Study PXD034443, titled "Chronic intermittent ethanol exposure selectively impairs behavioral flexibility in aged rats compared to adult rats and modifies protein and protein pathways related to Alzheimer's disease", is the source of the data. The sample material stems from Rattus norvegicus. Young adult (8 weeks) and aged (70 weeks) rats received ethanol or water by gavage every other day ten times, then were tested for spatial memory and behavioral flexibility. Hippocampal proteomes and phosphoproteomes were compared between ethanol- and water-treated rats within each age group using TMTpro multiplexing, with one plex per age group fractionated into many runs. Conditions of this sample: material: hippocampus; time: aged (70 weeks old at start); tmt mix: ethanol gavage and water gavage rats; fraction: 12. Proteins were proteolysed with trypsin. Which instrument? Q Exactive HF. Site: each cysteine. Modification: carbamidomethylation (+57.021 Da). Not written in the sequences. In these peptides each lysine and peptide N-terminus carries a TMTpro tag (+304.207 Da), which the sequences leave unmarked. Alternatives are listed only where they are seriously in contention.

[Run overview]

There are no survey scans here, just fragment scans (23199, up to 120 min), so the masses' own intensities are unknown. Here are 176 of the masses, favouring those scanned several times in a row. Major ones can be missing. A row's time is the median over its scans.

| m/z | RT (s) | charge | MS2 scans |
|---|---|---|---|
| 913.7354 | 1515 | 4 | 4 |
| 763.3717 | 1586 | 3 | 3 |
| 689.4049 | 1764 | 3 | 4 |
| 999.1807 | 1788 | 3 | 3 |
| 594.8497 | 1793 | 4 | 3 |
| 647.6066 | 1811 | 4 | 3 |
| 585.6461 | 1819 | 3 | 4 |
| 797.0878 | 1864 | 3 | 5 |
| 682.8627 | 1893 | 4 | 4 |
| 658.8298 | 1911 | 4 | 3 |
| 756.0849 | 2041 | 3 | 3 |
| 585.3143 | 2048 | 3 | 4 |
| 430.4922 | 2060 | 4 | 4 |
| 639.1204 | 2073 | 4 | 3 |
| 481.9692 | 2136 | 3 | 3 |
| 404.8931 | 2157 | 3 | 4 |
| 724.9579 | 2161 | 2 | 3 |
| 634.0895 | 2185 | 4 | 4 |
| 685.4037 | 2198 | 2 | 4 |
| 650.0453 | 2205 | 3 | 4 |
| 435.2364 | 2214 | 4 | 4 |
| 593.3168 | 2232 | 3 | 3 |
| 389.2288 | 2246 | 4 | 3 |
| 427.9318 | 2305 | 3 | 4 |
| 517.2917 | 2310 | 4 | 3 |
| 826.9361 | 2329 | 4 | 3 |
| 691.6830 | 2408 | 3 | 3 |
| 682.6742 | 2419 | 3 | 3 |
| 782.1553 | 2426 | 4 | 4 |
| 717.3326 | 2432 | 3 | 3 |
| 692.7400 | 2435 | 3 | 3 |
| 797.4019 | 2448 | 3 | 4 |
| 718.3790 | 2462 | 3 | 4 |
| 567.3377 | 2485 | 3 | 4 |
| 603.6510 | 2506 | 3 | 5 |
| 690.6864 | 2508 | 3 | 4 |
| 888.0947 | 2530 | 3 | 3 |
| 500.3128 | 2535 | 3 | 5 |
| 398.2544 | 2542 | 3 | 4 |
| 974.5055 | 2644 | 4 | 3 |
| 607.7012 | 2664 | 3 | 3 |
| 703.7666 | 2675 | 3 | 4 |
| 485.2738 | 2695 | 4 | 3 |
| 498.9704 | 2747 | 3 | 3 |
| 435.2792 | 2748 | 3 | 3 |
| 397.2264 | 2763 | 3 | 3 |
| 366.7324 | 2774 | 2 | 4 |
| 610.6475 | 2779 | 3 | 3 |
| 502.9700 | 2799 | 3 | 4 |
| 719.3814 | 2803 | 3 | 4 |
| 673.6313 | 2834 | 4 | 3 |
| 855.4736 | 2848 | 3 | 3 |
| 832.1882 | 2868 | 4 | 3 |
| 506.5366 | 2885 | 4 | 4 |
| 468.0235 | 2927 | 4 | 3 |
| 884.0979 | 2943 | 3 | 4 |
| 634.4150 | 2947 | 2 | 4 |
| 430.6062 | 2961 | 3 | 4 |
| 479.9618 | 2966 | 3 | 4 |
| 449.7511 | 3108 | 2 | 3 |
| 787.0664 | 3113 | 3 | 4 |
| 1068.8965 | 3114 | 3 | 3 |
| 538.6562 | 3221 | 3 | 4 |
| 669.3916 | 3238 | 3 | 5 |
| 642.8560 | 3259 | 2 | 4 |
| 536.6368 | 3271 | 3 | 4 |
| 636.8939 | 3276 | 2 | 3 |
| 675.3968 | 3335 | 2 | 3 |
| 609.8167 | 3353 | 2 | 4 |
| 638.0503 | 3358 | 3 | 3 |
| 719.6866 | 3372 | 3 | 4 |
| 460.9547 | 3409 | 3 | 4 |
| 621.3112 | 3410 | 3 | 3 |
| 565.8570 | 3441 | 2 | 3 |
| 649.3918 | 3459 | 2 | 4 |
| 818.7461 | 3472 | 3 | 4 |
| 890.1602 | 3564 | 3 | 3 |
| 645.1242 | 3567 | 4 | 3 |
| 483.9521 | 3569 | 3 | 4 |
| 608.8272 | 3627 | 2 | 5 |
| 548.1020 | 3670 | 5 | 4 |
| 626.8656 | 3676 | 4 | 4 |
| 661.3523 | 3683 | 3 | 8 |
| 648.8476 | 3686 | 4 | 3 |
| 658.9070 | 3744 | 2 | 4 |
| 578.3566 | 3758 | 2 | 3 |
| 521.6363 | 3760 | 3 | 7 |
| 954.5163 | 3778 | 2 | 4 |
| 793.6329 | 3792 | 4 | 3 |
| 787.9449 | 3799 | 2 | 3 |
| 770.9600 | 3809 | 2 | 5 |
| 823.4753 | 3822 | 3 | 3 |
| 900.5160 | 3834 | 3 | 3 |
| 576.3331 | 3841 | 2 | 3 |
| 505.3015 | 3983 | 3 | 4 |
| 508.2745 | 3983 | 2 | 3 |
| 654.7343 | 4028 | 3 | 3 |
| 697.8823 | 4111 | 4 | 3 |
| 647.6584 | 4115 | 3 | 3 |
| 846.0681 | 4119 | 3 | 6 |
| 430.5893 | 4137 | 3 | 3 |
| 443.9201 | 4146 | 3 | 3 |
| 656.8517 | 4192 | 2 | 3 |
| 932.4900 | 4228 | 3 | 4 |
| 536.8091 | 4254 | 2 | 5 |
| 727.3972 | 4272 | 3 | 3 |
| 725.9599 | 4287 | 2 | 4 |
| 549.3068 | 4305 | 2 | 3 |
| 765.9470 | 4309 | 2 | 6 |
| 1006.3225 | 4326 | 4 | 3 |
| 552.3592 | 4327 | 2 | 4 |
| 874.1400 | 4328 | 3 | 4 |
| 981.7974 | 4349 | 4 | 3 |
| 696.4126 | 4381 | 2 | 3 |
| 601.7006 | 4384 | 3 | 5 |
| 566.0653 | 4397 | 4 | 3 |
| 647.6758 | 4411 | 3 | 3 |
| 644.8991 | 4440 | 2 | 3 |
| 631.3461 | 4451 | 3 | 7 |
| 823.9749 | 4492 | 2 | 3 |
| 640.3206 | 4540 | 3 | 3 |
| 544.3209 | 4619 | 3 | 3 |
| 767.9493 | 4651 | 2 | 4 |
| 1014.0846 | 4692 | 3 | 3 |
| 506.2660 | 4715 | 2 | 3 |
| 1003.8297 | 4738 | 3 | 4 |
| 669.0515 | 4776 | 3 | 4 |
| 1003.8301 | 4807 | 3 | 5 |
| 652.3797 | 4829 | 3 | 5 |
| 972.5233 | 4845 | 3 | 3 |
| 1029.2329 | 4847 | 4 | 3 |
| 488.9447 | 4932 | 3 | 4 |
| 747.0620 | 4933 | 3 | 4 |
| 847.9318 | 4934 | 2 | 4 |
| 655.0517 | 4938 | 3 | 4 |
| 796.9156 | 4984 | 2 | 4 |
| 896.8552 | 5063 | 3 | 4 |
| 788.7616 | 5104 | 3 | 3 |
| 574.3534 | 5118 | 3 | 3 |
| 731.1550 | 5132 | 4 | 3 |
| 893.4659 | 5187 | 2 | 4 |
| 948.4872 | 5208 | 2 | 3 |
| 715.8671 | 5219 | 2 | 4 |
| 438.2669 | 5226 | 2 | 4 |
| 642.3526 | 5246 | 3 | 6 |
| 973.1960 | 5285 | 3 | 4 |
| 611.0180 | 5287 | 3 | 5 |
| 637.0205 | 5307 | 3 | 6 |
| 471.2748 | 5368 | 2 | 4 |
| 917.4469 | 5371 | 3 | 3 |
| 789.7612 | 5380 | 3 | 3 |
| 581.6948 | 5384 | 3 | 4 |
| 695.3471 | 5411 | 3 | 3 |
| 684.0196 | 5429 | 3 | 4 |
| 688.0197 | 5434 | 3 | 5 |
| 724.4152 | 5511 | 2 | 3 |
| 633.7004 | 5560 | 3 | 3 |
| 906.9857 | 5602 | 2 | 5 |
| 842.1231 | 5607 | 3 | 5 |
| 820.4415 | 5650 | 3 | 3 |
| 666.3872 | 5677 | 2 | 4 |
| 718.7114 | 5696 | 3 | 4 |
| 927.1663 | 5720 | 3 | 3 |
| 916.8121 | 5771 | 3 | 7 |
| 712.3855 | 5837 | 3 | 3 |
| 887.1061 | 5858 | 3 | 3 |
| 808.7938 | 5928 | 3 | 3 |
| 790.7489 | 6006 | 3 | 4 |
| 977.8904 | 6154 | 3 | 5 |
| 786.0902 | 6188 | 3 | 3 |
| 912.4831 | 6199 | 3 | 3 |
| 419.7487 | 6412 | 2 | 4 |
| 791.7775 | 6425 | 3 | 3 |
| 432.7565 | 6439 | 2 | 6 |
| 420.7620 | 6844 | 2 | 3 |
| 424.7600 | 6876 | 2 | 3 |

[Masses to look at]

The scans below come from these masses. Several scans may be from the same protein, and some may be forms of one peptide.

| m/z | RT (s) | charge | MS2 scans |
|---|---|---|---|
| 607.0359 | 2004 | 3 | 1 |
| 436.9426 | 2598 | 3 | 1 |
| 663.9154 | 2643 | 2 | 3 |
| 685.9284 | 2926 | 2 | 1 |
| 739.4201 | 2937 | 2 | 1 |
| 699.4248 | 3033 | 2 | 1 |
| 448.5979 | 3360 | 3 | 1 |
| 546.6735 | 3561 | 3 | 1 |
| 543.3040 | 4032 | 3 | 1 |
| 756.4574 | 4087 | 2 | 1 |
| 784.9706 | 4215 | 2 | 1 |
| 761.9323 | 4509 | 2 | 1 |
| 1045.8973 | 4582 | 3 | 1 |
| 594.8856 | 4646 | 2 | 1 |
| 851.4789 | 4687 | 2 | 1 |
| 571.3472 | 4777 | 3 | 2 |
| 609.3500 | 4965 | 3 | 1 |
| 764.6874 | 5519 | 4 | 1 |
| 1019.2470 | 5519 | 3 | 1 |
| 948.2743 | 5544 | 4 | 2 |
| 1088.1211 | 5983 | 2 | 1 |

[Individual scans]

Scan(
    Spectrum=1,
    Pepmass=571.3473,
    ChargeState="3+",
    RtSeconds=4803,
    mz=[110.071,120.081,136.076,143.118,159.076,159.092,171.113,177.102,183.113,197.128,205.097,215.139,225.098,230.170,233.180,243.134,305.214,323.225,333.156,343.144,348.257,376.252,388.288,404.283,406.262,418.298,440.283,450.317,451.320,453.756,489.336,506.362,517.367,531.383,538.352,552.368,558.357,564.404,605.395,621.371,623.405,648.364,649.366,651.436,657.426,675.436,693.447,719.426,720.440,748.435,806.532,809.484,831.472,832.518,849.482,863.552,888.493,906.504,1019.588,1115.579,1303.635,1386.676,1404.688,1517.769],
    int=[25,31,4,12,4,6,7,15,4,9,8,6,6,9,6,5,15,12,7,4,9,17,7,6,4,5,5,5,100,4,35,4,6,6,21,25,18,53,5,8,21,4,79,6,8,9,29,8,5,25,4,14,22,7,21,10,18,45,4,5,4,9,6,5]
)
Explained peaks: 451.320 [y1 +K]; 564.404 [y2 +L]; 693.447 [y3 +E]; 806.532 [y4 +L]; 863.552 [y5 +G]; 376.252 [b1 +A]; 489.336 [b2 +L]; 649.366 [b3 +C]; 748.435 [b4 +V]; 849.482 [b5 +T]; 906.504 [b6 +G]; 1019.588 [b7 +L]; 675.436 [y3-H2O]; 831.472 [b5-H2O]; 888.493 [b6-H2O]; 348.257 [a1]; 621.371 [a3]; 720.440 [a4]; 143.118 [internal GL-CO]; 159.076 [internal TG]; 171.113 [internal GL]; 215.139 [internal LE-CO]; 243.134 [internal LE]; 305.214 [tag ion]
Best candidate: ALCVTGLELK
Match probability: 99%
Source protein: Alpha-1,3-glucosyltransferase (Alg8, E9PT91)

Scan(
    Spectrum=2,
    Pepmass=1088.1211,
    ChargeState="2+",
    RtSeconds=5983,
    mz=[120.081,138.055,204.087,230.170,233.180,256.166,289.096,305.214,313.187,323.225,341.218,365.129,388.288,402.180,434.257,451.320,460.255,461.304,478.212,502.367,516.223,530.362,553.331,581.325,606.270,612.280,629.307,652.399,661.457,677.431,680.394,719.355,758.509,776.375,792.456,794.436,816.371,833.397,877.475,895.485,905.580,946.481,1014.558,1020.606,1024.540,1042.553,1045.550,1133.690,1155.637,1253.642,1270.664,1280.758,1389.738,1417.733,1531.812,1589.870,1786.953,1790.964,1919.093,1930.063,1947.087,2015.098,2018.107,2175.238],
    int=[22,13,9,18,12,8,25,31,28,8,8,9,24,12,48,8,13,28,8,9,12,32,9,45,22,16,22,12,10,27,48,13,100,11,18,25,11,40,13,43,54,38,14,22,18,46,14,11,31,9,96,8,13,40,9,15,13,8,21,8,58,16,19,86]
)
Explained peaks: 661.457 [y3 +KPL]; 758.509 [y4 +P]; 905.580 [y5 +F]; 1020.606 [y6 +D]; 1133.690 [y7 +I]; 1280.758 [y8 +F]; 434.257 [b1 +E]; 581.325 [b2 +F]; 680.394 [b3 +V]; 794.436 [b4 +N]; 895.485 [b5 +T]; 1042.553 [b6 +F]; 1155.637 [b7 +I]; 1270.664 [b8 +D]; 1417.733 [b9 +F]; 1947.087 [b11 +PK]; 877.475 [b5-H2O]; 1024.540 [b6-H2O]; 1253.642 [b8-NH3]; 1930.063 [b11-NH3]; 553.331 [a2]; 652.399 [a3]; 1014.558 [a6]; 1389.738 [a9]; 1919.093 [a11]; 2175.238 [parent]; 502.367 [internal PK-CO]; 530.362 [internal PK]; 677.431 [internal FPK]; 792.456 [internal DFPK]; 120.081 [imm(F)]; 305.214 [tag ion]
Best candidate: EFVNTFIDFPKPL
Match probability: 99%
Source protein: Enoyl-CoA delta isomerase 2 (Eci2, Q5XIC0)

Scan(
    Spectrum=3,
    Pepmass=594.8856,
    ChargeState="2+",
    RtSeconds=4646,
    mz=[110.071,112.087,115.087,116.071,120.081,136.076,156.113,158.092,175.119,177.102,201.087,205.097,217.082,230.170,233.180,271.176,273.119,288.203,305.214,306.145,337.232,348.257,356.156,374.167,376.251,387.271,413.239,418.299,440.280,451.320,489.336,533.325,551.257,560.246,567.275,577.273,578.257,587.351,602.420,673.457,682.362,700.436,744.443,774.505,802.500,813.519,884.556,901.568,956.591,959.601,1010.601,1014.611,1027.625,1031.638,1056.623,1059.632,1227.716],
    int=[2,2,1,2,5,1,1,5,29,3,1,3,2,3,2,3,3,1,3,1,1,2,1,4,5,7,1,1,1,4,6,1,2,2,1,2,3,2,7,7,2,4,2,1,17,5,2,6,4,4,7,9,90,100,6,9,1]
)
Explained peaks: 175.119 [y1 +R]; 288.203 [y2 +L]; 387.271 [y3 +V]; 587.351 [y5 +AE]; 700.436 [y6 +I]; 418.299 [b1 +L]; 489.336 [b2 +A]; 602.420 [b3 +I]; 673.457 [b4 +A]; 802.500 [b5 +E]; 901.568 [b6 +V]; 158.092 [y1-NH3]; 271.176 [y2-NH3]; 774.505 [a5]; 413.239 [internal IAEV]; 112.087 [imm(R-NH3)]; 305.214 [tag ion]
Best candidate: LAIAEVLR
Match probability: 99%
Source protein: a variant or close relative of Lon protease homolog, mitochondrial (Lonp1, Q924S5)

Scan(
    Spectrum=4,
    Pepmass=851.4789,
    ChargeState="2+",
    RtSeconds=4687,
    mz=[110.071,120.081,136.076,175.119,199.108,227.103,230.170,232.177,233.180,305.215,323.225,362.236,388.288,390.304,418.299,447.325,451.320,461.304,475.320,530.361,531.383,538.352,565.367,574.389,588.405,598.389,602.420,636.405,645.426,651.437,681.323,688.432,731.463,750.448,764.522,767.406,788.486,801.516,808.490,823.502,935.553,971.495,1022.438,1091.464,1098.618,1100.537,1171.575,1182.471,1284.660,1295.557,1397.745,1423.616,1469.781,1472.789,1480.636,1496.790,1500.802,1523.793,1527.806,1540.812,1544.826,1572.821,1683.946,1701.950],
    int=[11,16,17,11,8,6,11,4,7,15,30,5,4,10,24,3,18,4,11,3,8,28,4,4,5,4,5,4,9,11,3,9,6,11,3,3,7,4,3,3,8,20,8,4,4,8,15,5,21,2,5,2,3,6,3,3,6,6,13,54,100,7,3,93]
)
Explained peaks: none
Best candidate: none found

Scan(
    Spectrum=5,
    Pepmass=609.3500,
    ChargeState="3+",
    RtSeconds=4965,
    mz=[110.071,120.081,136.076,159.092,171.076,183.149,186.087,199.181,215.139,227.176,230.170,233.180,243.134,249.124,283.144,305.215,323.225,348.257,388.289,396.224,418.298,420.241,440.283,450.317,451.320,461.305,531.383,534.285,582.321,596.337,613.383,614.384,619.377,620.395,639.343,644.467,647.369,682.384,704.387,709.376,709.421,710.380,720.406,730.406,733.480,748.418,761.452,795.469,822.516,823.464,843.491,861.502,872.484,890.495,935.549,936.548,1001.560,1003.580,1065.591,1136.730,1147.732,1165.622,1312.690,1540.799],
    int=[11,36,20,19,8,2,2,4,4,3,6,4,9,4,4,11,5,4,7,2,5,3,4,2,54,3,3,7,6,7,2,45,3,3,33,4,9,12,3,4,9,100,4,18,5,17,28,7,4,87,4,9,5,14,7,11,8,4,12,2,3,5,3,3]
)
Explained peaks: 451.320 [y1 +K]; 614.384 [y2 +Y]; 761.452 [y3 +F]; 890.495 [y4 +E]; 1003.580 [y5 +L]; 582.321 [b2 +YN]; 639.343 [b3 +G]; 710.380 [b4 +A]; 823.464 [b5 +L]; 936.548 [b6 +L]; 1065.591 [b7 +E]; 872.484 [y4-H2O]; 440.283 [a1]; 682.384 [a4]; 795.469 [a5]; 199.181 [internal LL-CO]; 215.139 [internal LE-CO]; 227.176 [internal LL]; 243.134 [internal LE]; 120.081 [imm(F)]; 136.076 [imm(Y)]; 305.215 [tag ion]
Best candidate: YNGALLEFYK
Match probability: 99%
Source protein: RING-type E3 ubiquitin transferase (Dzip3, D4A1V8)

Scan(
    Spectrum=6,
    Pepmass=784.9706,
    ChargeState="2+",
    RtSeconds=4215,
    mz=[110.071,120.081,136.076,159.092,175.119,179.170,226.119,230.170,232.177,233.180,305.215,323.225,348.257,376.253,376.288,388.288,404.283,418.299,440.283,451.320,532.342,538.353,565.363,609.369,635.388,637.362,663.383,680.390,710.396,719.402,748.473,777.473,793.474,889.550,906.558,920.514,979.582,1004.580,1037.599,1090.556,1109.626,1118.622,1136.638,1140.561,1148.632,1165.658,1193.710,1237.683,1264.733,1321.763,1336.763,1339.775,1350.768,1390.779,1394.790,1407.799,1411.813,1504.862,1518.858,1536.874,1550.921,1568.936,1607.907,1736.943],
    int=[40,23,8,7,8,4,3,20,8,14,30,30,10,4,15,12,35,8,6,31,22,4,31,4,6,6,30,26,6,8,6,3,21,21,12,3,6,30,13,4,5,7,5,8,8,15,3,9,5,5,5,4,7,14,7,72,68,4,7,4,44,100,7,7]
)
Explained peaks: 451.320 [y1 +K]; 565.363 [y2 +N]; 680.390 [y3 +D]; 793.474 [y4 +I]; 906.558 [y5 +L]; 1037.599 [y6 +M]; 1165.658 [y7 +Q]; 404.283 [b1 +V]; 532.342 [b2 +Q]; 663.383 [b3 +M]; 889.550 [b5 +LI]; 1004.580 [b6 +D]; 1118.622 [b7 +N]; 1148.632 [y7-NH3]; 376.288 [a1]; 635.388 [a3]; 1568.936 [parent]; 305.215 [tag ion]
Best candidate: VQMLIDNK
Match probability: 99%
Source protein: Small G protein signaling modulator 2 (Sgsm2, A0A0U1RS33)

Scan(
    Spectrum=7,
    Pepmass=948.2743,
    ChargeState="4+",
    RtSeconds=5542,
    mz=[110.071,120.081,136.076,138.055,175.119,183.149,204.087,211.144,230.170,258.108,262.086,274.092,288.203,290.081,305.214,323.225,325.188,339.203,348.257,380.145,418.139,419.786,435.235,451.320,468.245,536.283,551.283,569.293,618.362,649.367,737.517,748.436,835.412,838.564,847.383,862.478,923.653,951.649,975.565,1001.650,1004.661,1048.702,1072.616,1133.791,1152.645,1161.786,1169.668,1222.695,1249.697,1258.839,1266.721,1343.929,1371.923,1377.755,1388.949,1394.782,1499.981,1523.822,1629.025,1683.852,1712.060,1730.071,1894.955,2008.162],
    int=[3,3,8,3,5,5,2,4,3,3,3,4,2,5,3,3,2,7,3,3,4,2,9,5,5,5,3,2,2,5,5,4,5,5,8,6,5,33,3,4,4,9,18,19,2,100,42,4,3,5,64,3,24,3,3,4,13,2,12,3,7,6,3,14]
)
Explained peaks: 175.119 [y1 +R]; 435.235 [y3 +PY]; 536.283 [y4 +T]; 649.367 [y5 +L]; 325.188 [y5++]; 748.436 [y6 +V]; 862.478 [y7 +N]; 975.565 [y8 +L]; 1072.616 [y9 +P]; 1169.668 [y10 +P]; 1266.721 [y11 +P]; 1394.782 [y12 +Q]; 1523.822 [y13 +E]; 1683.852 [y14 +C]; 737.517 [b1 +K]; 838.564 [b2 +T]; 419.786 [b2++]; 951.649 [b3 +L]; 1048.702 [b4 +P]; 1161.786 [b5 +I]; 1258.839 [b6 +P]; 1371.923 [b7 +L]; 1499.981 [b8 +Q]; 1629.025 [b9 +E]; 1730.071 [b10 +T]; 2008.162 [b12 +YD]; 1152.645 [y10-NH3]; 1249.697 [y11-NH3]; 1377.755 [y12-NH3]; 1712.060 [b10-H2O]; 923.653 [a3]; 1133.791 [a5]; 1343.929 [a7]; 183.149 [internal LP-CO]; 211.144 [internal LP]; 258.108 [internal QE]; 262.086 [internal CE-CO]; 290.081 [internal CE]; 339.203 [internal PLQ]; 380.145 [internal TYD]; 418.139 [internal CEQ]; 468.245 [internal PLQE]; 569.293 [internal PLQET]; 618.362 [internal PPPLNV]; 136.076 [imm(Y)]; 305.214 [tag ion]
Best candidate: KTLPIPLQETYDVCEQPPPLNVLTPYR
Match probability: 99%
Source protein: Actin-binding protein WASF1 (Wasf1, Q5BJU7)

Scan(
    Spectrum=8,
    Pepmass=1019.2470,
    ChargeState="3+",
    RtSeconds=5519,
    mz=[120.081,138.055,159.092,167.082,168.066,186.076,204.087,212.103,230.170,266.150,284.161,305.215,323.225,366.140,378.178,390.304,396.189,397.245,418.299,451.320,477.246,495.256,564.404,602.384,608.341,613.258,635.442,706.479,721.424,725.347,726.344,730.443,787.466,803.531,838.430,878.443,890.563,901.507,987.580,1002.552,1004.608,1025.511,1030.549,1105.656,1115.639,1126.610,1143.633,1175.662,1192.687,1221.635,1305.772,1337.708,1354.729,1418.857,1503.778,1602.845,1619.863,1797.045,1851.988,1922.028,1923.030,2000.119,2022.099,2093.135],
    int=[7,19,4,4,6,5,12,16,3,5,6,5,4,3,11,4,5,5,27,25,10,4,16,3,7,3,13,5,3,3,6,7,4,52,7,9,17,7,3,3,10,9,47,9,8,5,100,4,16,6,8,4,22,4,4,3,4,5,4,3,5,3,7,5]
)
Explained peaks: 451.320 [y1 +K]; 564.404 [y2 +L]; 635.442 [y3 +A]; 706.479 [y4 +A]; 803.531 [y5 +P]; 890.563 [y6 +S]; 1004.608 [y7 +N]; 1105.656 [y8 +T]; 1192.687 [y9 +S]; 1305.772 [y10 +L]; 1418.857 [y11 +I]; 418.299 [b1 +L]; 602.384 [b3 +PS]; 730.443 [b4 +Q]; 787.466 [b5 +G]; 901.507 [b6 +N]; 1030.549 [b7 +E]; 1143.633 [b8 +L]; 1354.729 [b10 +PN]; 987.580 [y7-NH3]; 1175.662 [y9-NH3]; 1126.610 [b8-NH3]; 1337.708 [b10-NH3]; 1619.863 [b13-H2O]; 390.304 [a1]; 1002.552 [a7]; 1115.639 [a8]; 212.103 [internal PN]; 266.150 [internal PSV-H2O]; 284.161 [internal PSV]; 396.189 [internal PNPS]; 397.245 [internal PSVI]; 495.256 [internal PNPSV]; 608.341 [internal PNPSVI]; 613.258 [internal PSQGNE]; 305.215 [tag ion]
Best candidate: LPSQGNELPNPSVILSTNSPAALK
Match probability: 99%
Source protein: Rho guanine nucleotide exchange factor 26 (Arhgef26, D4A1D2)

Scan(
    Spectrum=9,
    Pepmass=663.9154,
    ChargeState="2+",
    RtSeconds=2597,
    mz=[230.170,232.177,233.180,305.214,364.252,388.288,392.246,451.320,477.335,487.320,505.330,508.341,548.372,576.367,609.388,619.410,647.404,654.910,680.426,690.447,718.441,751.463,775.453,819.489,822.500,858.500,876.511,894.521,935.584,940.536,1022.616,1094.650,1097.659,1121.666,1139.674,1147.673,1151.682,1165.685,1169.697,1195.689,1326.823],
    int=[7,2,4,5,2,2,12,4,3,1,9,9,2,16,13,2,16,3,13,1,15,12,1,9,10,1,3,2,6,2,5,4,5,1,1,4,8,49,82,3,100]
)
Explained peaks: 451.320 [y1 +K]; 508.341 [y2 +G]; 609.388 [y3 +T]; 680.426 [y4 +A]; 751.463 [y5 +A]; 822.500 [y6 +A]; 935.584 [y7 +L]; 392.246 [b1 +S]; 505.330 [b2 +L]; 576.367 [b3 +A]; 647.404 [b4 +A]; 718.441 [b5 +A]; 819.489 [b6 +T]; 876.511 [b7 +G]; 487.320 [b2-H2O]; 858.500 [b7-H2O]; 364.252 [a1]; 477.335 [a2]; 548.372 [a3]; 619.410 [a4]; 690.447 [a5]; 654.910 [parent-H2O++]; 1326.823 [parent]; 305.214 [tag ion]
Best candidate: SLAAATGK
Match probability: 99%
Source protein: Somatostatin (Sst, P60042)

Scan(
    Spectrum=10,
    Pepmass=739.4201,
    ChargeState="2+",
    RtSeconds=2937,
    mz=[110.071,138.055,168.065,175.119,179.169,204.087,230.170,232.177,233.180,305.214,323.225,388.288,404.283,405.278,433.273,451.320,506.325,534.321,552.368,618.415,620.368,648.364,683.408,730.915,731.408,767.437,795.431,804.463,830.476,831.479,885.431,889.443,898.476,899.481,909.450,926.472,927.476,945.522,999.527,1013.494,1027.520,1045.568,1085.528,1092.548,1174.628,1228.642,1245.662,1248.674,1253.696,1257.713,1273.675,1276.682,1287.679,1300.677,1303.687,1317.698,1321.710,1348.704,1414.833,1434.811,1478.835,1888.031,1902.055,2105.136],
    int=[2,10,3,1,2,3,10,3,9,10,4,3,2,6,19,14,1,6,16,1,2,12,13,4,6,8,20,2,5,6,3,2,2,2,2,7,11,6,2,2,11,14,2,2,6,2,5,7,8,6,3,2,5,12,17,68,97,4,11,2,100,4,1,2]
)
Explained peaks: 451.320 [y1 +K]; 552.368 [y2 +T]; 683.408 [y3 +M]; 830.476 [y4 +F]; 1045.568 [y6 +TN]; 433.273 [b1 +Q]; 534.321 [b2 +T]; 648.364 [b3 +N]; 795.431 [b4 +F]; 926.472 [b5 +M]; 1027.520 [b6 +T]; 909.450 [b5-NH3]; 405.278 [a1]; 506.325 [a2]; 620.368 [a3]; 767.437 [a4]; 898.476 [a5]; 999.527 [a6]; 305.214 [tag ion]
Best candidate: QTNFMTK
Match probability: 99%
Source protein: Tyrosine--tRNA ligase, cytoplasmic (Yars1, Q4KM49)

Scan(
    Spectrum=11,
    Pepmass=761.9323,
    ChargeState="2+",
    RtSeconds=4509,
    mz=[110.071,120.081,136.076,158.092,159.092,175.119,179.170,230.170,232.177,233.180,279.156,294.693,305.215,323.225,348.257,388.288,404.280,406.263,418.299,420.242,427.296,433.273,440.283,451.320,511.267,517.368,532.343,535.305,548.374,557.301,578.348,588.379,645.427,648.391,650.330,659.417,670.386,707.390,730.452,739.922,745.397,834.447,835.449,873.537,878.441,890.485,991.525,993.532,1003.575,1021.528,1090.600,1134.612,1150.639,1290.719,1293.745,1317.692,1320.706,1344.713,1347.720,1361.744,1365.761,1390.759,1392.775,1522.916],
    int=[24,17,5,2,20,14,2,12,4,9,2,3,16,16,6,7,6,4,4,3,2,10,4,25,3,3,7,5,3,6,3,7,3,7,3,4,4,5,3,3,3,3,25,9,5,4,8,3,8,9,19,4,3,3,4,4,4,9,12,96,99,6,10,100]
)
Explained peaks: 175.119 [y1 +R]; 650.330 [y6]; 878.441 [y8 +DL]; 991.525 [y9 +L]; 1090.600 [y10 +V]; 433.273 [b1 +Q]; 532.343 [b2 +V]; 645.427 [b3 +L]; 873.537 [b5 +DL]; 158.092 [y1-NH3]; 745.397 [y7-H2O]; 305.215 [tag ion]
Best candidate: QVLDLMTTAAR
Match probability: 90%
Source protein: Membrane-associated guanylate kinase, WW and PDZ domain-containing protein 3 (Magi3, Q9JK71)

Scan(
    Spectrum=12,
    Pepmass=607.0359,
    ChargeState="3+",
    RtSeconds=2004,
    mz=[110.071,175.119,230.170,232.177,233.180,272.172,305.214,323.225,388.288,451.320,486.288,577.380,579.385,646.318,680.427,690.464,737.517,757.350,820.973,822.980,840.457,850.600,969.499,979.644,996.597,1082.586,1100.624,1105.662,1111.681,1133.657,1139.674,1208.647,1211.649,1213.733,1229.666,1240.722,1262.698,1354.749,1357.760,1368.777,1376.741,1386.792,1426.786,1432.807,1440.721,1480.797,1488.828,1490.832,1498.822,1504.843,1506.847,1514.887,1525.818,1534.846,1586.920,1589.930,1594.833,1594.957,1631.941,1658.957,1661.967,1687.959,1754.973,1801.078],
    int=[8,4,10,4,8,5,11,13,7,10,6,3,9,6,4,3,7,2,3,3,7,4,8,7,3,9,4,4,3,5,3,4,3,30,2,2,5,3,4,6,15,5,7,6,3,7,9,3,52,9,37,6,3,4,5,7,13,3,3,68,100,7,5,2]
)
Explained peaks: 451.320 [y1 +K]; 579.385 [y2 +Q]; 680.427 [y3 +T]; 840.457 [y4 +C]; 969.499 [y5 +E]; 1082.586 [y6 +I]; 737.517 [b1 +K]; 850.600 [b2 +I]; 979.644 [b3 +E]; 1139.674 [b4 +C]; 1240.722 [b5 +T]; 1368.777 [b6 +Q]; 1111.681 [a4]; 305.214 [tag ion]
Best candidate: KIECTQK
Match probability: 90%
Source protein: Semaphorin 4C (Sema4c, A0A096MJS2)

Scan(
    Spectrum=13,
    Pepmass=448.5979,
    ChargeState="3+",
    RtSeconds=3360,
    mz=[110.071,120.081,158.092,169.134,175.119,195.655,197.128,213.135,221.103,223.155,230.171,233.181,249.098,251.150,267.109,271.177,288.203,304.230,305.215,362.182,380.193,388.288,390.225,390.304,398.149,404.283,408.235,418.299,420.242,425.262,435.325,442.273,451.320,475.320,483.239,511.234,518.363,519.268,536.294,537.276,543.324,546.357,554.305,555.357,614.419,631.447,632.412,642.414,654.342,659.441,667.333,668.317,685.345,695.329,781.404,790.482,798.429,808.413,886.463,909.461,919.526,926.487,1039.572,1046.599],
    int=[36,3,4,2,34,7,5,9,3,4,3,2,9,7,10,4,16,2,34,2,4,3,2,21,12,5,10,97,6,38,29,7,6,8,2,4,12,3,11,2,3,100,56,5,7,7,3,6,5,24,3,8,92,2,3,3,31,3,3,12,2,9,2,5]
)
Explained peaks: 175.119 [y1 +R]; 288.203 [y2 +L]; 425.262 [y3 +H]; 213.135 [y3++]; 554.305 [y4 +E]; 685.345 [y5 +M]; 798.429 [y6 +I]; 926.487 [y7 +Q]; 418.299 [b1 +L]; 546.357 [b2 +Q]; 659.441 [b3 +I]; 790.482 [b4 +M]; 919.526 [b5 +E]; 158.092 [y1-NH3]; 271.177 [y2-NH3]; 408.235 [y3-NH3]; 536.294 [y4-H2O]; 537.276 [y4-NH3]; 667.333 [y5-H2O]; 668.317 [y5-NH3]; 781.404 [y6-NH3]; 909.461 [y7-NH3]; 642.414 [b3-NH3]; 390.304 [a1]; 518.363 [a2]; 631.447 [a3]; 223.155 [internal HL-CO]; 249.098 [internal EH-H2O]; 251.150 [internal HL]; 267.109 [internal EH]; 362.182 [internal EHL-H2O]; 380.193 [internal EHL]; 398.149 [internal MEH]; 511.234 [internal IMEH]; 110.071 [imm(H)]; 305.215 [tag ion]
Best candidate: LQIMEHLR
Match probability: 99%
Source protein: Ceramide-1-phosphate transfer protein (Cptp, Q5XIS2)

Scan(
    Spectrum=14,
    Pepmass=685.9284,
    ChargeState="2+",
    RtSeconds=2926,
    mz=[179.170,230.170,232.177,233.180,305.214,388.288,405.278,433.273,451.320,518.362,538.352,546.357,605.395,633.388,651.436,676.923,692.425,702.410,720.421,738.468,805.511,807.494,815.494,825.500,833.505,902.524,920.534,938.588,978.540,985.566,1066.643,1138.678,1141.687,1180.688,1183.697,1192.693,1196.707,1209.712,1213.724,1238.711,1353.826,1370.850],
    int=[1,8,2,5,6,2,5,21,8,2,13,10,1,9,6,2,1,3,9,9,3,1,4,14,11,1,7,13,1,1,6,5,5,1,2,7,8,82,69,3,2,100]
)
Explained peaks: 451.320 [y1 +K]; 538.352 [y2 +S]; 651.436 [y3 +L]; 738.468 [y4 +S]; 825.500 [y5 +S]; 938.588 [y6 +L]; 433.273 [b1 +Q]; 546.357 [b2 +L]; 633.388 [b3 +S]; 720.421 [b4 +S]; 833.505 [b5 +L]; 920.534 [b6 +S]; 807.494 [y5-H2O]; 702.410 [b4-H2O]; 815.494 [b5-H2O]; 902.524 [b6-H2O]; 405.278 [a1]; 518.362 [a2]; 605.395 [a3]; 692.425 [a4]; 805.511 [a5]; 676.923 [parent-H2O++]; 1370.850 [parent]; 305.214 [tag ion]
Best candidate: QLSSLSK
Match probability: 99%
Source protein: Actin-binding protein WASF1 (Wasf1, Q5BJU7)

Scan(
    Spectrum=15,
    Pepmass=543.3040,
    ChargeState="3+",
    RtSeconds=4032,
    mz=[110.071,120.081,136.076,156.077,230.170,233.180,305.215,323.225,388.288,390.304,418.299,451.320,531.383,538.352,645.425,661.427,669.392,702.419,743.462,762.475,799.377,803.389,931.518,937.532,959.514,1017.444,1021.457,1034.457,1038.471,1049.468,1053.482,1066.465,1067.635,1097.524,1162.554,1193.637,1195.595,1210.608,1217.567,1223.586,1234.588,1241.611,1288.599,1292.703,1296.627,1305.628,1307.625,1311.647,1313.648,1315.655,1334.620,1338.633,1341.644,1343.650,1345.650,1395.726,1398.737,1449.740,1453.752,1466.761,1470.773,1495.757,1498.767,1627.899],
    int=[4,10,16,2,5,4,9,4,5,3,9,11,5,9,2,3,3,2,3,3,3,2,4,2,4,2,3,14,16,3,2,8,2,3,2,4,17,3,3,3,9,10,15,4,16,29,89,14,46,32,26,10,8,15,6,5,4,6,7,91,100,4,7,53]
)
Explained peaks: 451.320 [y1 +K]; 538.352 [y2 +S]; 669.392 [y3 +M]; 1097.524 [y6 +NYE[Cation:Na]]; 1210.608 [y7 +I]; 418.299 [b1 +L]; 531.383 [b2 +I]; 645.425 [b3 +N]; 959.514 [b5 +YE[Cation:Na]]; 803.389 [y4-NH3]; 390.304 [a1]; 931.518 [a5]; 1627.899 [parent]; 136.076 [imm(Y)]; 305.215 [tag ion]
Best candidate: LINYEMSK with a sodium ion in place of a proton (+21.982 Da) (unlocalised)
Match probability: 40%
Alternative assignments: none of these [60%]
Source protein: Mitochondrial pyruvate carrier 1 (Mpc1, P63031), if the peptide is right

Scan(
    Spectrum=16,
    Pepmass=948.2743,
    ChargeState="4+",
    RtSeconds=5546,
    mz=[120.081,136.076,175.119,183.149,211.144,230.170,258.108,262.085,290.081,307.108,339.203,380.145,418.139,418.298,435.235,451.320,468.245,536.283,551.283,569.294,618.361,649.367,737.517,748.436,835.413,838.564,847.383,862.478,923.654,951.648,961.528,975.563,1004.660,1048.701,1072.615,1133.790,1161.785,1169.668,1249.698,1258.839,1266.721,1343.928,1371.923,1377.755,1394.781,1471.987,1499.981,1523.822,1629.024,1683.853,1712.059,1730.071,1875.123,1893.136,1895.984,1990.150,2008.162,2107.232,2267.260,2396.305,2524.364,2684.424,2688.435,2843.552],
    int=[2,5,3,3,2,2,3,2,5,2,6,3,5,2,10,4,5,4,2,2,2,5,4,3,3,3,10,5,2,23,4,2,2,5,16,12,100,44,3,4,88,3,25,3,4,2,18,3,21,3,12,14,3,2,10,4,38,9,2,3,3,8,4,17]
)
The same precursor as scan 7 and at about the same time. Recurring here: scan 7's y7, y8, y9, y10, y11, y12, y13 and y14.
Explained peaks: 175.119 [y1 +R]; 435.235 [y3 +PY]; 536.283 [y4 +T]; 649.367 [y5 +L]; 748.436 [y6 +V]; 862.478 [y7 +N]; 975.563 [y8 +L]; 1072.615 [y9 +P]; 1169.668 [y10 +P]; 1266.721 [y11 +P]; 1394.781 [y12 +Q]; 1523.822 [y13 +E]; 1683.853 [y14 +C]; 737.517 [b1 +K]; 838.564 [b2 +T]; 951.648 [b3 +L]; 1048.701 [b4 +P]; 1161.785 [b5 +I]; 1258.839 [b6 +P]; 1371.923 [b7 +L]; 1499.981 [b8 +Q]; 1629.024 [b9 +E]; 1730.071 [b10 +T]; 1893.136 [b11 +Y]; 2008.162 [b12 +D]; 2107.232 [b13 +V]; 2267.260 [b14 +C]; 2396.305 [b15 +E]; 2524.364 [b16 +Q]; 1249.698 [y11-NH3]; 1377.755 [y12-NH3]; 1712.059 [b10-H2O]; 1875.123 [b11-H2O]; 1990.150 [b12-H2O]; 923.654 [a3]; 1133.790 [a5]; 1343.928 [a7]; 1471.987 [a8]; 183.149 [internal LP-CO]; 211.144 [internal LP]; 258.108 [internal QE]; 262.085 [internal CE-CO]; 290.081 [internal CE]; 339.203 [internal PLQ]; 380.145 [internal TYD]; 418.139 [internal CEQ]; 468.245 [internal PLQE]; 569.294 [internal PLQET]; 618.361 [internal PPPLNV]; 136.076 [imm(Y)]
Best candidate: KTLPIPLQETYDVCEQPPPLNVLTPYR
Match probability: 99%
Source protein: Actin-binding protein WASF1 (Wasf1, Q5BJU7)

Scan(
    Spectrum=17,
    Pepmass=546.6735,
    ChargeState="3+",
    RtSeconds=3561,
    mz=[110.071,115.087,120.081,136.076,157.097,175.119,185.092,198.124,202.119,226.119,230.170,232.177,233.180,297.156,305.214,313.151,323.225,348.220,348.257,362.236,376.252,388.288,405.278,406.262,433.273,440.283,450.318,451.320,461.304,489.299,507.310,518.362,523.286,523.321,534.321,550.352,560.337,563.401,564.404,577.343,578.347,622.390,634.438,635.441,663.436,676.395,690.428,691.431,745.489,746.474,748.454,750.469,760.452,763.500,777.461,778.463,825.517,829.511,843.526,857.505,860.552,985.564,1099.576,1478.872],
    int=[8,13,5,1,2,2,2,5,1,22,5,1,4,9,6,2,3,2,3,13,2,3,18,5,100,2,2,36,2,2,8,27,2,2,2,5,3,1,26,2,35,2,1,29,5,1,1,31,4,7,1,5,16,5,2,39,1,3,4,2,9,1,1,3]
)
Explained peaks: 451.320 [y1 +K]; 564.404 [y2 +L]; 635.441 [y3 +A]; 763.500 [y4 +Q]; 860.552 [y5 +P]; 406.262 [b1 +T]; 507.310 [b2 +T]; 578.347 [b3 +A]; 691.431 [b4 +L]; 778.463 [b5 +S]; 745.489 [y4-H2O]; 746.474 [y4-NH3]; 843.526 [y5-NH3]; 489.299 [b2-H2O]; 560.337 [b3-H2O]; 760.452 [b5-H2O]; 857.505 [b6-H2O]; 985.564 [b7-H2O]; 550.352 [a3]; 663.436 [a4]; 750.469 [a5]; 157.097 [internal SP-CO]; 185.092 [internal SP]; 198.124 [internal PQ-CO]; 226.119 [internal PQ]; 297.156 [internal PQA]; 313.151 [internal SPQ]; 305.214 [tag ion]
Best candidate: TTALSPQALK
Match probability: 99%
Source protein: Small G protein signaling modulator 2 (Sgsm2, A0A0U1RS33)

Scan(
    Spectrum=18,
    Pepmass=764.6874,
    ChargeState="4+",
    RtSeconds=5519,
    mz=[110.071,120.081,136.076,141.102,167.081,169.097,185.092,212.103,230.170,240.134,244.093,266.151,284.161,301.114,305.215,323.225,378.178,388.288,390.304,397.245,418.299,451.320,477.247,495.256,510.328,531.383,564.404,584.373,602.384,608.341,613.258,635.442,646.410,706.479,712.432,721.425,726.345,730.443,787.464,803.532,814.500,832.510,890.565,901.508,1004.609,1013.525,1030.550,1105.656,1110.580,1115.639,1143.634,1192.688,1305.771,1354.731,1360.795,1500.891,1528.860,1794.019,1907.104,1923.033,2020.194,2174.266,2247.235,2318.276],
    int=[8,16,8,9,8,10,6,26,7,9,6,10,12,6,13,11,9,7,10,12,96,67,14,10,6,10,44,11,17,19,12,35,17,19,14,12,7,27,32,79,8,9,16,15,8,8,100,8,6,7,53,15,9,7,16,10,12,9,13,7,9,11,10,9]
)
The same neutral mass as scan 8, at another charge and at about the same time. Shared peaks include that scan's y3, y4, y5, y6, y7, y8, y9 and y10.
Explained peaks: 451.320 [y1 +K]; 564.404 [y2 +L]; 635.442 [y3 +A]; 706.479 [y4 +A]; 803.532 [y5 +P]; 890.565 [y6 +S]; 1004.609 [y7 +N]; 1105.656 [y8 +T]; 1192.688 [y9 +S]; 1305.771 [y10 +L]; 418.299 [b1 +L]; 602.384 [b3 +PS]; 730.443 [b4 +Q]; 787.464 [b5 +G]; 901.508 [b6 +N]; 1030.550 [b7 +E]; 1143.634 [b8 +L]; 1354.731 [b10 +PN]; 1500.891 [y12-NH3]; 584.373 [b3-H2O]; 712.432 [b4-H2O]; 1013.525 [b7-NH3]; 390.304 [a1]; 1115.639 [a8]; 141.102 [internal PA-CO]; 167.081 [internal PS-H2O]; 169.097 [internal PA]; 185.092 [internal PS]; 212.103 [internal PN]; 240.134 [internal PAA]; 244.093 [internal NE]; 266.151 [internal PSV-H2O]; 284.161 [internal PSV]; 301.114 [internal GNE]; 397.245 [internal PSVI]; 495.256 [internal PNPSV]; 510.328 [internal PSVIL]; 608.341 [internal PNPSVI]; 613.258 [internal PSQGNE]; 305.215 [tag ion]
Best candidate: LPSQGNELPNPSVILSTNSPAALK
Match probability: 99%
Source protein: Rho guanine nucleotide exchange factor 26 (Arhgef26, D4A1D2)

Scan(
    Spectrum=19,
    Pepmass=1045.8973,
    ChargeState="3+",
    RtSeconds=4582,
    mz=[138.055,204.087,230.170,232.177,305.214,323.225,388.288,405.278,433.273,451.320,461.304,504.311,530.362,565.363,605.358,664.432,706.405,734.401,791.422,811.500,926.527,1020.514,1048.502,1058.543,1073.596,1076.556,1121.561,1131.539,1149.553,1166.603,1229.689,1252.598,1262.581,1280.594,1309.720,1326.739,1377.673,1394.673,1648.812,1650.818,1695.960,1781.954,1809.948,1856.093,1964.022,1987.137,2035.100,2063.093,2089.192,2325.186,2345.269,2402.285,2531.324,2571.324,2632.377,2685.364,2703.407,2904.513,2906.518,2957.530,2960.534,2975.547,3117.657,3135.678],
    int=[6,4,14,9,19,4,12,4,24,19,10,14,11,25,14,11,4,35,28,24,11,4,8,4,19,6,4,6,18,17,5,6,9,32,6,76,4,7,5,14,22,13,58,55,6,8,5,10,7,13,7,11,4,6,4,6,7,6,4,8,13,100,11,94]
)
Explained peaks: 451.320 [y1 +K]; 565.363 [y2 +N]; 664.432 [y3 +V]; 811.500 [y4 +F]; 926.527 [y5 +D]; 1073.596 [y6 +F]; 1229.689 [y8 +GV]; 1326.739 [y9 +P]; 1856.093 [y11 +PK]; 1987.137 [y12 +M]; 2345.269 [y15 +PCT]; 2402.285 [y16 +G]; 2531.324 [y17 +E]; 2632.377 [y18 +T]; 2703.407 [y19 +A]; 433.273 [b1 +Q]; 504.311 [b2 +A]; 605.358 [b3 +T]; 734.401 [b4 +E]; 791.422 [b5 +G]; 1048.502 [b7 +PC]; 1149.553 [b8 +T]; 1280.594 [b9 +M]; 1809.948 [b11 +PK]; 1964.022 [b13 +PG]; 2063.093 [b14 +V]; 2325.186 [b16 +FD]; 2571.324 [b18 +FV]; 2685.364 [b19 +N]; 1309.720 [y9-NH3]; 1131.539 [b8-H2O]; 1262.581 [b9-H2O]; 405.278 [a1]; 706.405 [a4]; 1020.514 [a7]; 1121.561 [a8]; 1252.598 [a9]; 1781.954 [a11]; 2035.100 [a14]; 3135.678 [parent]; 530.362 [internal PK]; 305.214 [tag ion]
Best candidate: QATEGPCTMPKPGVFDFVNK
Match probability: 99%
Source protein: Enoyl-CoA delta isomerase 2 (Eci2, Q5XIC0)

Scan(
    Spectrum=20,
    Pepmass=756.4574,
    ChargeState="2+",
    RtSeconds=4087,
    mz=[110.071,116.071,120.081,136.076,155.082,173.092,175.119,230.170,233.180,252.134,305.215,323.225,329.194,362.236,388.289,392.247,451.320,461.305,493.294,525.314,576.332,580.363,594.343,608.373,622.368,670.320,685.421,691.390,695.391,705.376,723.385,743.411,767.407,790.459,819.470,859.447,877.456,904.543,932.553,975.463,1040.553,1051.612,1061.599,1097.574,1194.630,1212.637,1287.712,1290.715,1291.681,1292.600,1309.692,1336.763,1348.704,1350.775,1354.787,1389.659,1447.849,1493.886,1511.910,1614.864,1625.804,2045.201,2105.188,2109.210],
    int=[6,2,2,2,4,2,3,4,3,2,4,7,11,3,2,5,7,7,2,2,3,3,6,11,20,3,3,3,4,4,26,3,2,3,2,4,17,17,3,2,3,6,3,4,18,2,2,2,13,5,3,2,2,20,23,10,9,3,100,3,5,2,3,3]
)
Explained peaks: 451.320 [y1 +K]; 580.363 [y2 +E]; 904.543 [y5 +PNI]; 1051.612 [y6 +F]; 362.236 [b1 +G]; 461.305 [b2 +V]; 608.373 [b3 +F]; 819.470 [b5 +PN]; 932.553 [b6 +I]; 1061.599 [b7 +E]; 790.459 [y4-NH3]; 1511.910 [parent]; 120.081 [imm(F)]; 305.215 [tag ion]
Best candidate: GVFPNIEK
Match probability: 90%
Source protein: RING-type E3 ubiquitin transferase (Dzip3, D4A1V8)

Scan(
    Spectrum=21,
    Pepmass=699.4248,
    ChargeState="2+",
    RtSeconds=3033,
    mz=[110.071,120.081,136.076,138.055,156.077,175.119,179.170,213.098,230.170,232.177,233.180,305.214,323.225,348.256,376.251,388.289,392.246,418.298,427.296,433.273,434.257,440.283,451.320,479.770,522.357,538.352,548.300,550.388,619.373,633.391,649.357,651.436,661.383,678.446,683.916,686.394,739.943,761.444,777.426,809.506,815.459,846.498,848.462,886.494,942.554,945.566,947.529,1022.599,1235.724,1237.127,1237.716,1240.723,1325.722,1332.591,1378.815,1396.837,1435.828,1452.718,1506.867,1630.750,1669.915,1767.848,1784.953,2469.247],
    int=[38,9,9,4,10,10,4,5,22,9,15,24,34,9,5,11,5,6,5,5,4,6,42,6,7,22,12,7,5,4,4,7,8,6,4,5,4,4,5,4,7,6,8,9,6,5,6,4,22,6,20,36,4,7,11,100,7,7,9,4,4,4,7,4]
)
Explained peaks: 451.320 [y1 +K]; 550.388 [y2 +V]; 1022.599 [y7]; 376.251 [b1 +A]; 433.273 [b2 +G]; 777.426 [b5 +ALC]; 848.462 [b6 +A]; 947.529 [b7 +V]; 348.256 [a1]; 305.214 [tag ion]
Best candidate: AGALCAVK
Match probability: 90%
Source protein: HEAT repeat containing 5A (Heatr5a, A0ABK0LG41)

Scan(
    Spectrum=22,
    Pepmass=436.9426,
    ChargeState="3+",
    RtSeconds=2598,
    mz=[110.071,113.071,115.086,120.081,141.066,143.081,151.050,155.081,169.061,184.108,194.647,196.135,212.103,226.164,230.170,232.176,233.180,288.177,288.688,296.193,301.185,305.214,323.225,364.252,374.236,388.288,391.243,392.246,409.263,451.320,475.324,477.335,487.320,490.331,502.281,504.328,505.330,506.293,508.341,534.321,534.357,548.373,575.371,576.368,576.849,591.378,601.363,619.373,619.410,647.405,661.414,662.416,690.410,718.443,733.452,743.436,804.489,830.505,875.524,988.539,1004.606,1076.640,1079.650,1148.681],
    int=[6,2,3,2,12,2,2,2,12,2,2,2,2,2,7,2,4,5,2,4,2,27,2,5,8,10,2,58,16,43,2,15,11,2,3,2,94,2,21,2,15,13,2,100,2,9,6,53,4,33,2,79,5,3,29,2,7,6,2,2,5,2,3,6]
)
Compared with scan 9, the neutral mass is about 18.01 Da lighter. Shared peaks include that scan's b1, b2, b3, b4, b5, y1 and y2. Shifted by that mass: scan 9's y3 to 591.378, y4 to 662.416, y5 to 733.452, y6 to 804.489.
Explained peaks: 451.320 [y1 +K]; 226.164 [y1++]; 508.341 [y2 +G]; 591.378 [y3 +T[Dehydrated]]; 296.193 [y3++]; 662.416 [y4 +A]; 733.452 [y5 +A]; 804.489 [y6 +A]; 392.246 [b1 +S]; 505.330 [b2 +L]; 576.368 [b3 +A]; 647.405 [b4 +A]; 718.443 [b5 +A]; 490.331 [y2-H2O]; 487.320 [b2-H2O]; 364.252 [a1]; 477.335 [a2]; 548.373 [a3]; 619.410 [a4]; 113.071 [internal T[Dehydrated]G-CO]; 115.086 [internal AA-CO]; 141.066 [internal T[Dehydrated]G]; 143.081 [internal AA]; 155.081 [internal AT[Dehydrated]]; 212.103 [internal AT[Dehydrated]G]; 305.214 [tag ion]
Best candidate: SLAAAT[Dehydrated]GK
Match probability: 90%
Source protein: Somatostatin (Sst, P60042)

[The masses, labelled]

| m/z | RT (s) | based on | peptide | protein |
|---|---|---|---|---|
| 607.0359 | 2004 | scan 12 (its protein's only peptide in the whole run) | KIECTQK | Sema4c (rests on one peptide) |
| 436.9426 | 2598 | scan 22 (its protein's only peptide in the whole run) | SLAAAT[Dehydrated]GK | Sst (rests on one peptide) |
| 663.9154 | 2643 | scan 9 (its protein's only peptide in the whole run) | SLAAATGK | Sst (rests on one peptide) |
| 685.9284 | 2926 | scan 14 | QLSSLSK | Wasf1 |
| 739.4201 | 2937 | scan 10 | QTNFMTK | Yars1 |
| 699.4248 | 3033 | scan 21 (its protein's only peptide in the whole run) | AGALCAVK | Heatr5a (rests on one peptide) |
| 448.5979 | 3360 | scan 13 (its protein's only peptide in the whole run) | LQIMEHLR | Cptp (rests on one peptide) |
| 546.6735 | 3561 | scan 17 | TTALSPQALK | Sgsm2 |
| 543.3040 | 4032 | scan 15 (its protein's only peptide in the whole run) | LINYEMSK, carrying a sodium ion in place of a proton (+21.982 Da) at an undetermined site (only a guess) | Mpc1, if the peptide is right (rests on one peptide) |
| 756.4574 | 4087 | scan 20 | GVFPNIEK | Dzip3 |
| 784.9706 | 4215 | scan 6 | VQMLIDNK | Sgsm2 |
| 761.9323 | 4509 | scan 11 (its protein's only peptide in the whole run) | QVLDLMTTAAR | Magi3 (rests on one peptide) |
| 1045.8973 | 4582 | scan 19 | QATEGPCTMPKPGVFDFVNK | Eci2 |
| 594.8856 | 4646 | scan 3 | LAIAEVLR | a variant or close relative of Lonp1 |
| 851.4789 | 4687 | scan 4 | not assigned | - |
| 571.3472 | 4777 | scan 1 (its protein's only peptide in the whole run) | ALCVTGLELK | Alg8 (rests on one peptide) |
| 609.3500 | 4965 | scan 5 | YNGALLEFYK | Dzip3 |
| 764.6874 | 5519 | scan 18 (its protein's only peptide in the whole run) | LPSQGNELPNPSVILSTNSPAALK | Arhgef26 (rests on one peptide) |
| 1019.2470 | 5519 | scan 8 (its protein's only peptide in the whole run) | LPSQGNELPNPSVILSTNSPAALK | Arhgef26 (rests on one peptide) |
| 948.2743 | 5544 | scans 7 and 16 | KTLPIPLQETYDVCEQPPPLNVLTPYR | Wasf1 |
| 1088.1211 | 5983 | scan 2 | EFVNTFIDFPKPL | Eci2 |

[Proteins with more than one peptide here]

- Scans 2 and 19: 2 peptides of Enoyl-CoA delta isomerase 2 (Eci2, Q5XIC0). These scans cover residues 69-88 and 223-235 of its 391 residues.
- Scans 5 and 20: 2 peptides of RING-type E3 ubiquitin transferase (Dzip3, D4A1V8). These scans cover residues 68-75 and 196-205 of its 1204 residues.
- Scans 6 and 17: 2 peptides of Small G protein signaling modulator 2 (Sgsm2, A0A0U1RS33). These scans cover residues 119-128 and 1043-1050 of its 1050 residues.
- Scans 7, 14 and 16: 2 peptides of Actin-binding protein WASF1 (Wasf1, Q5BJU7). These scans cover residues 40-46 and 115-141 of its 559 residues.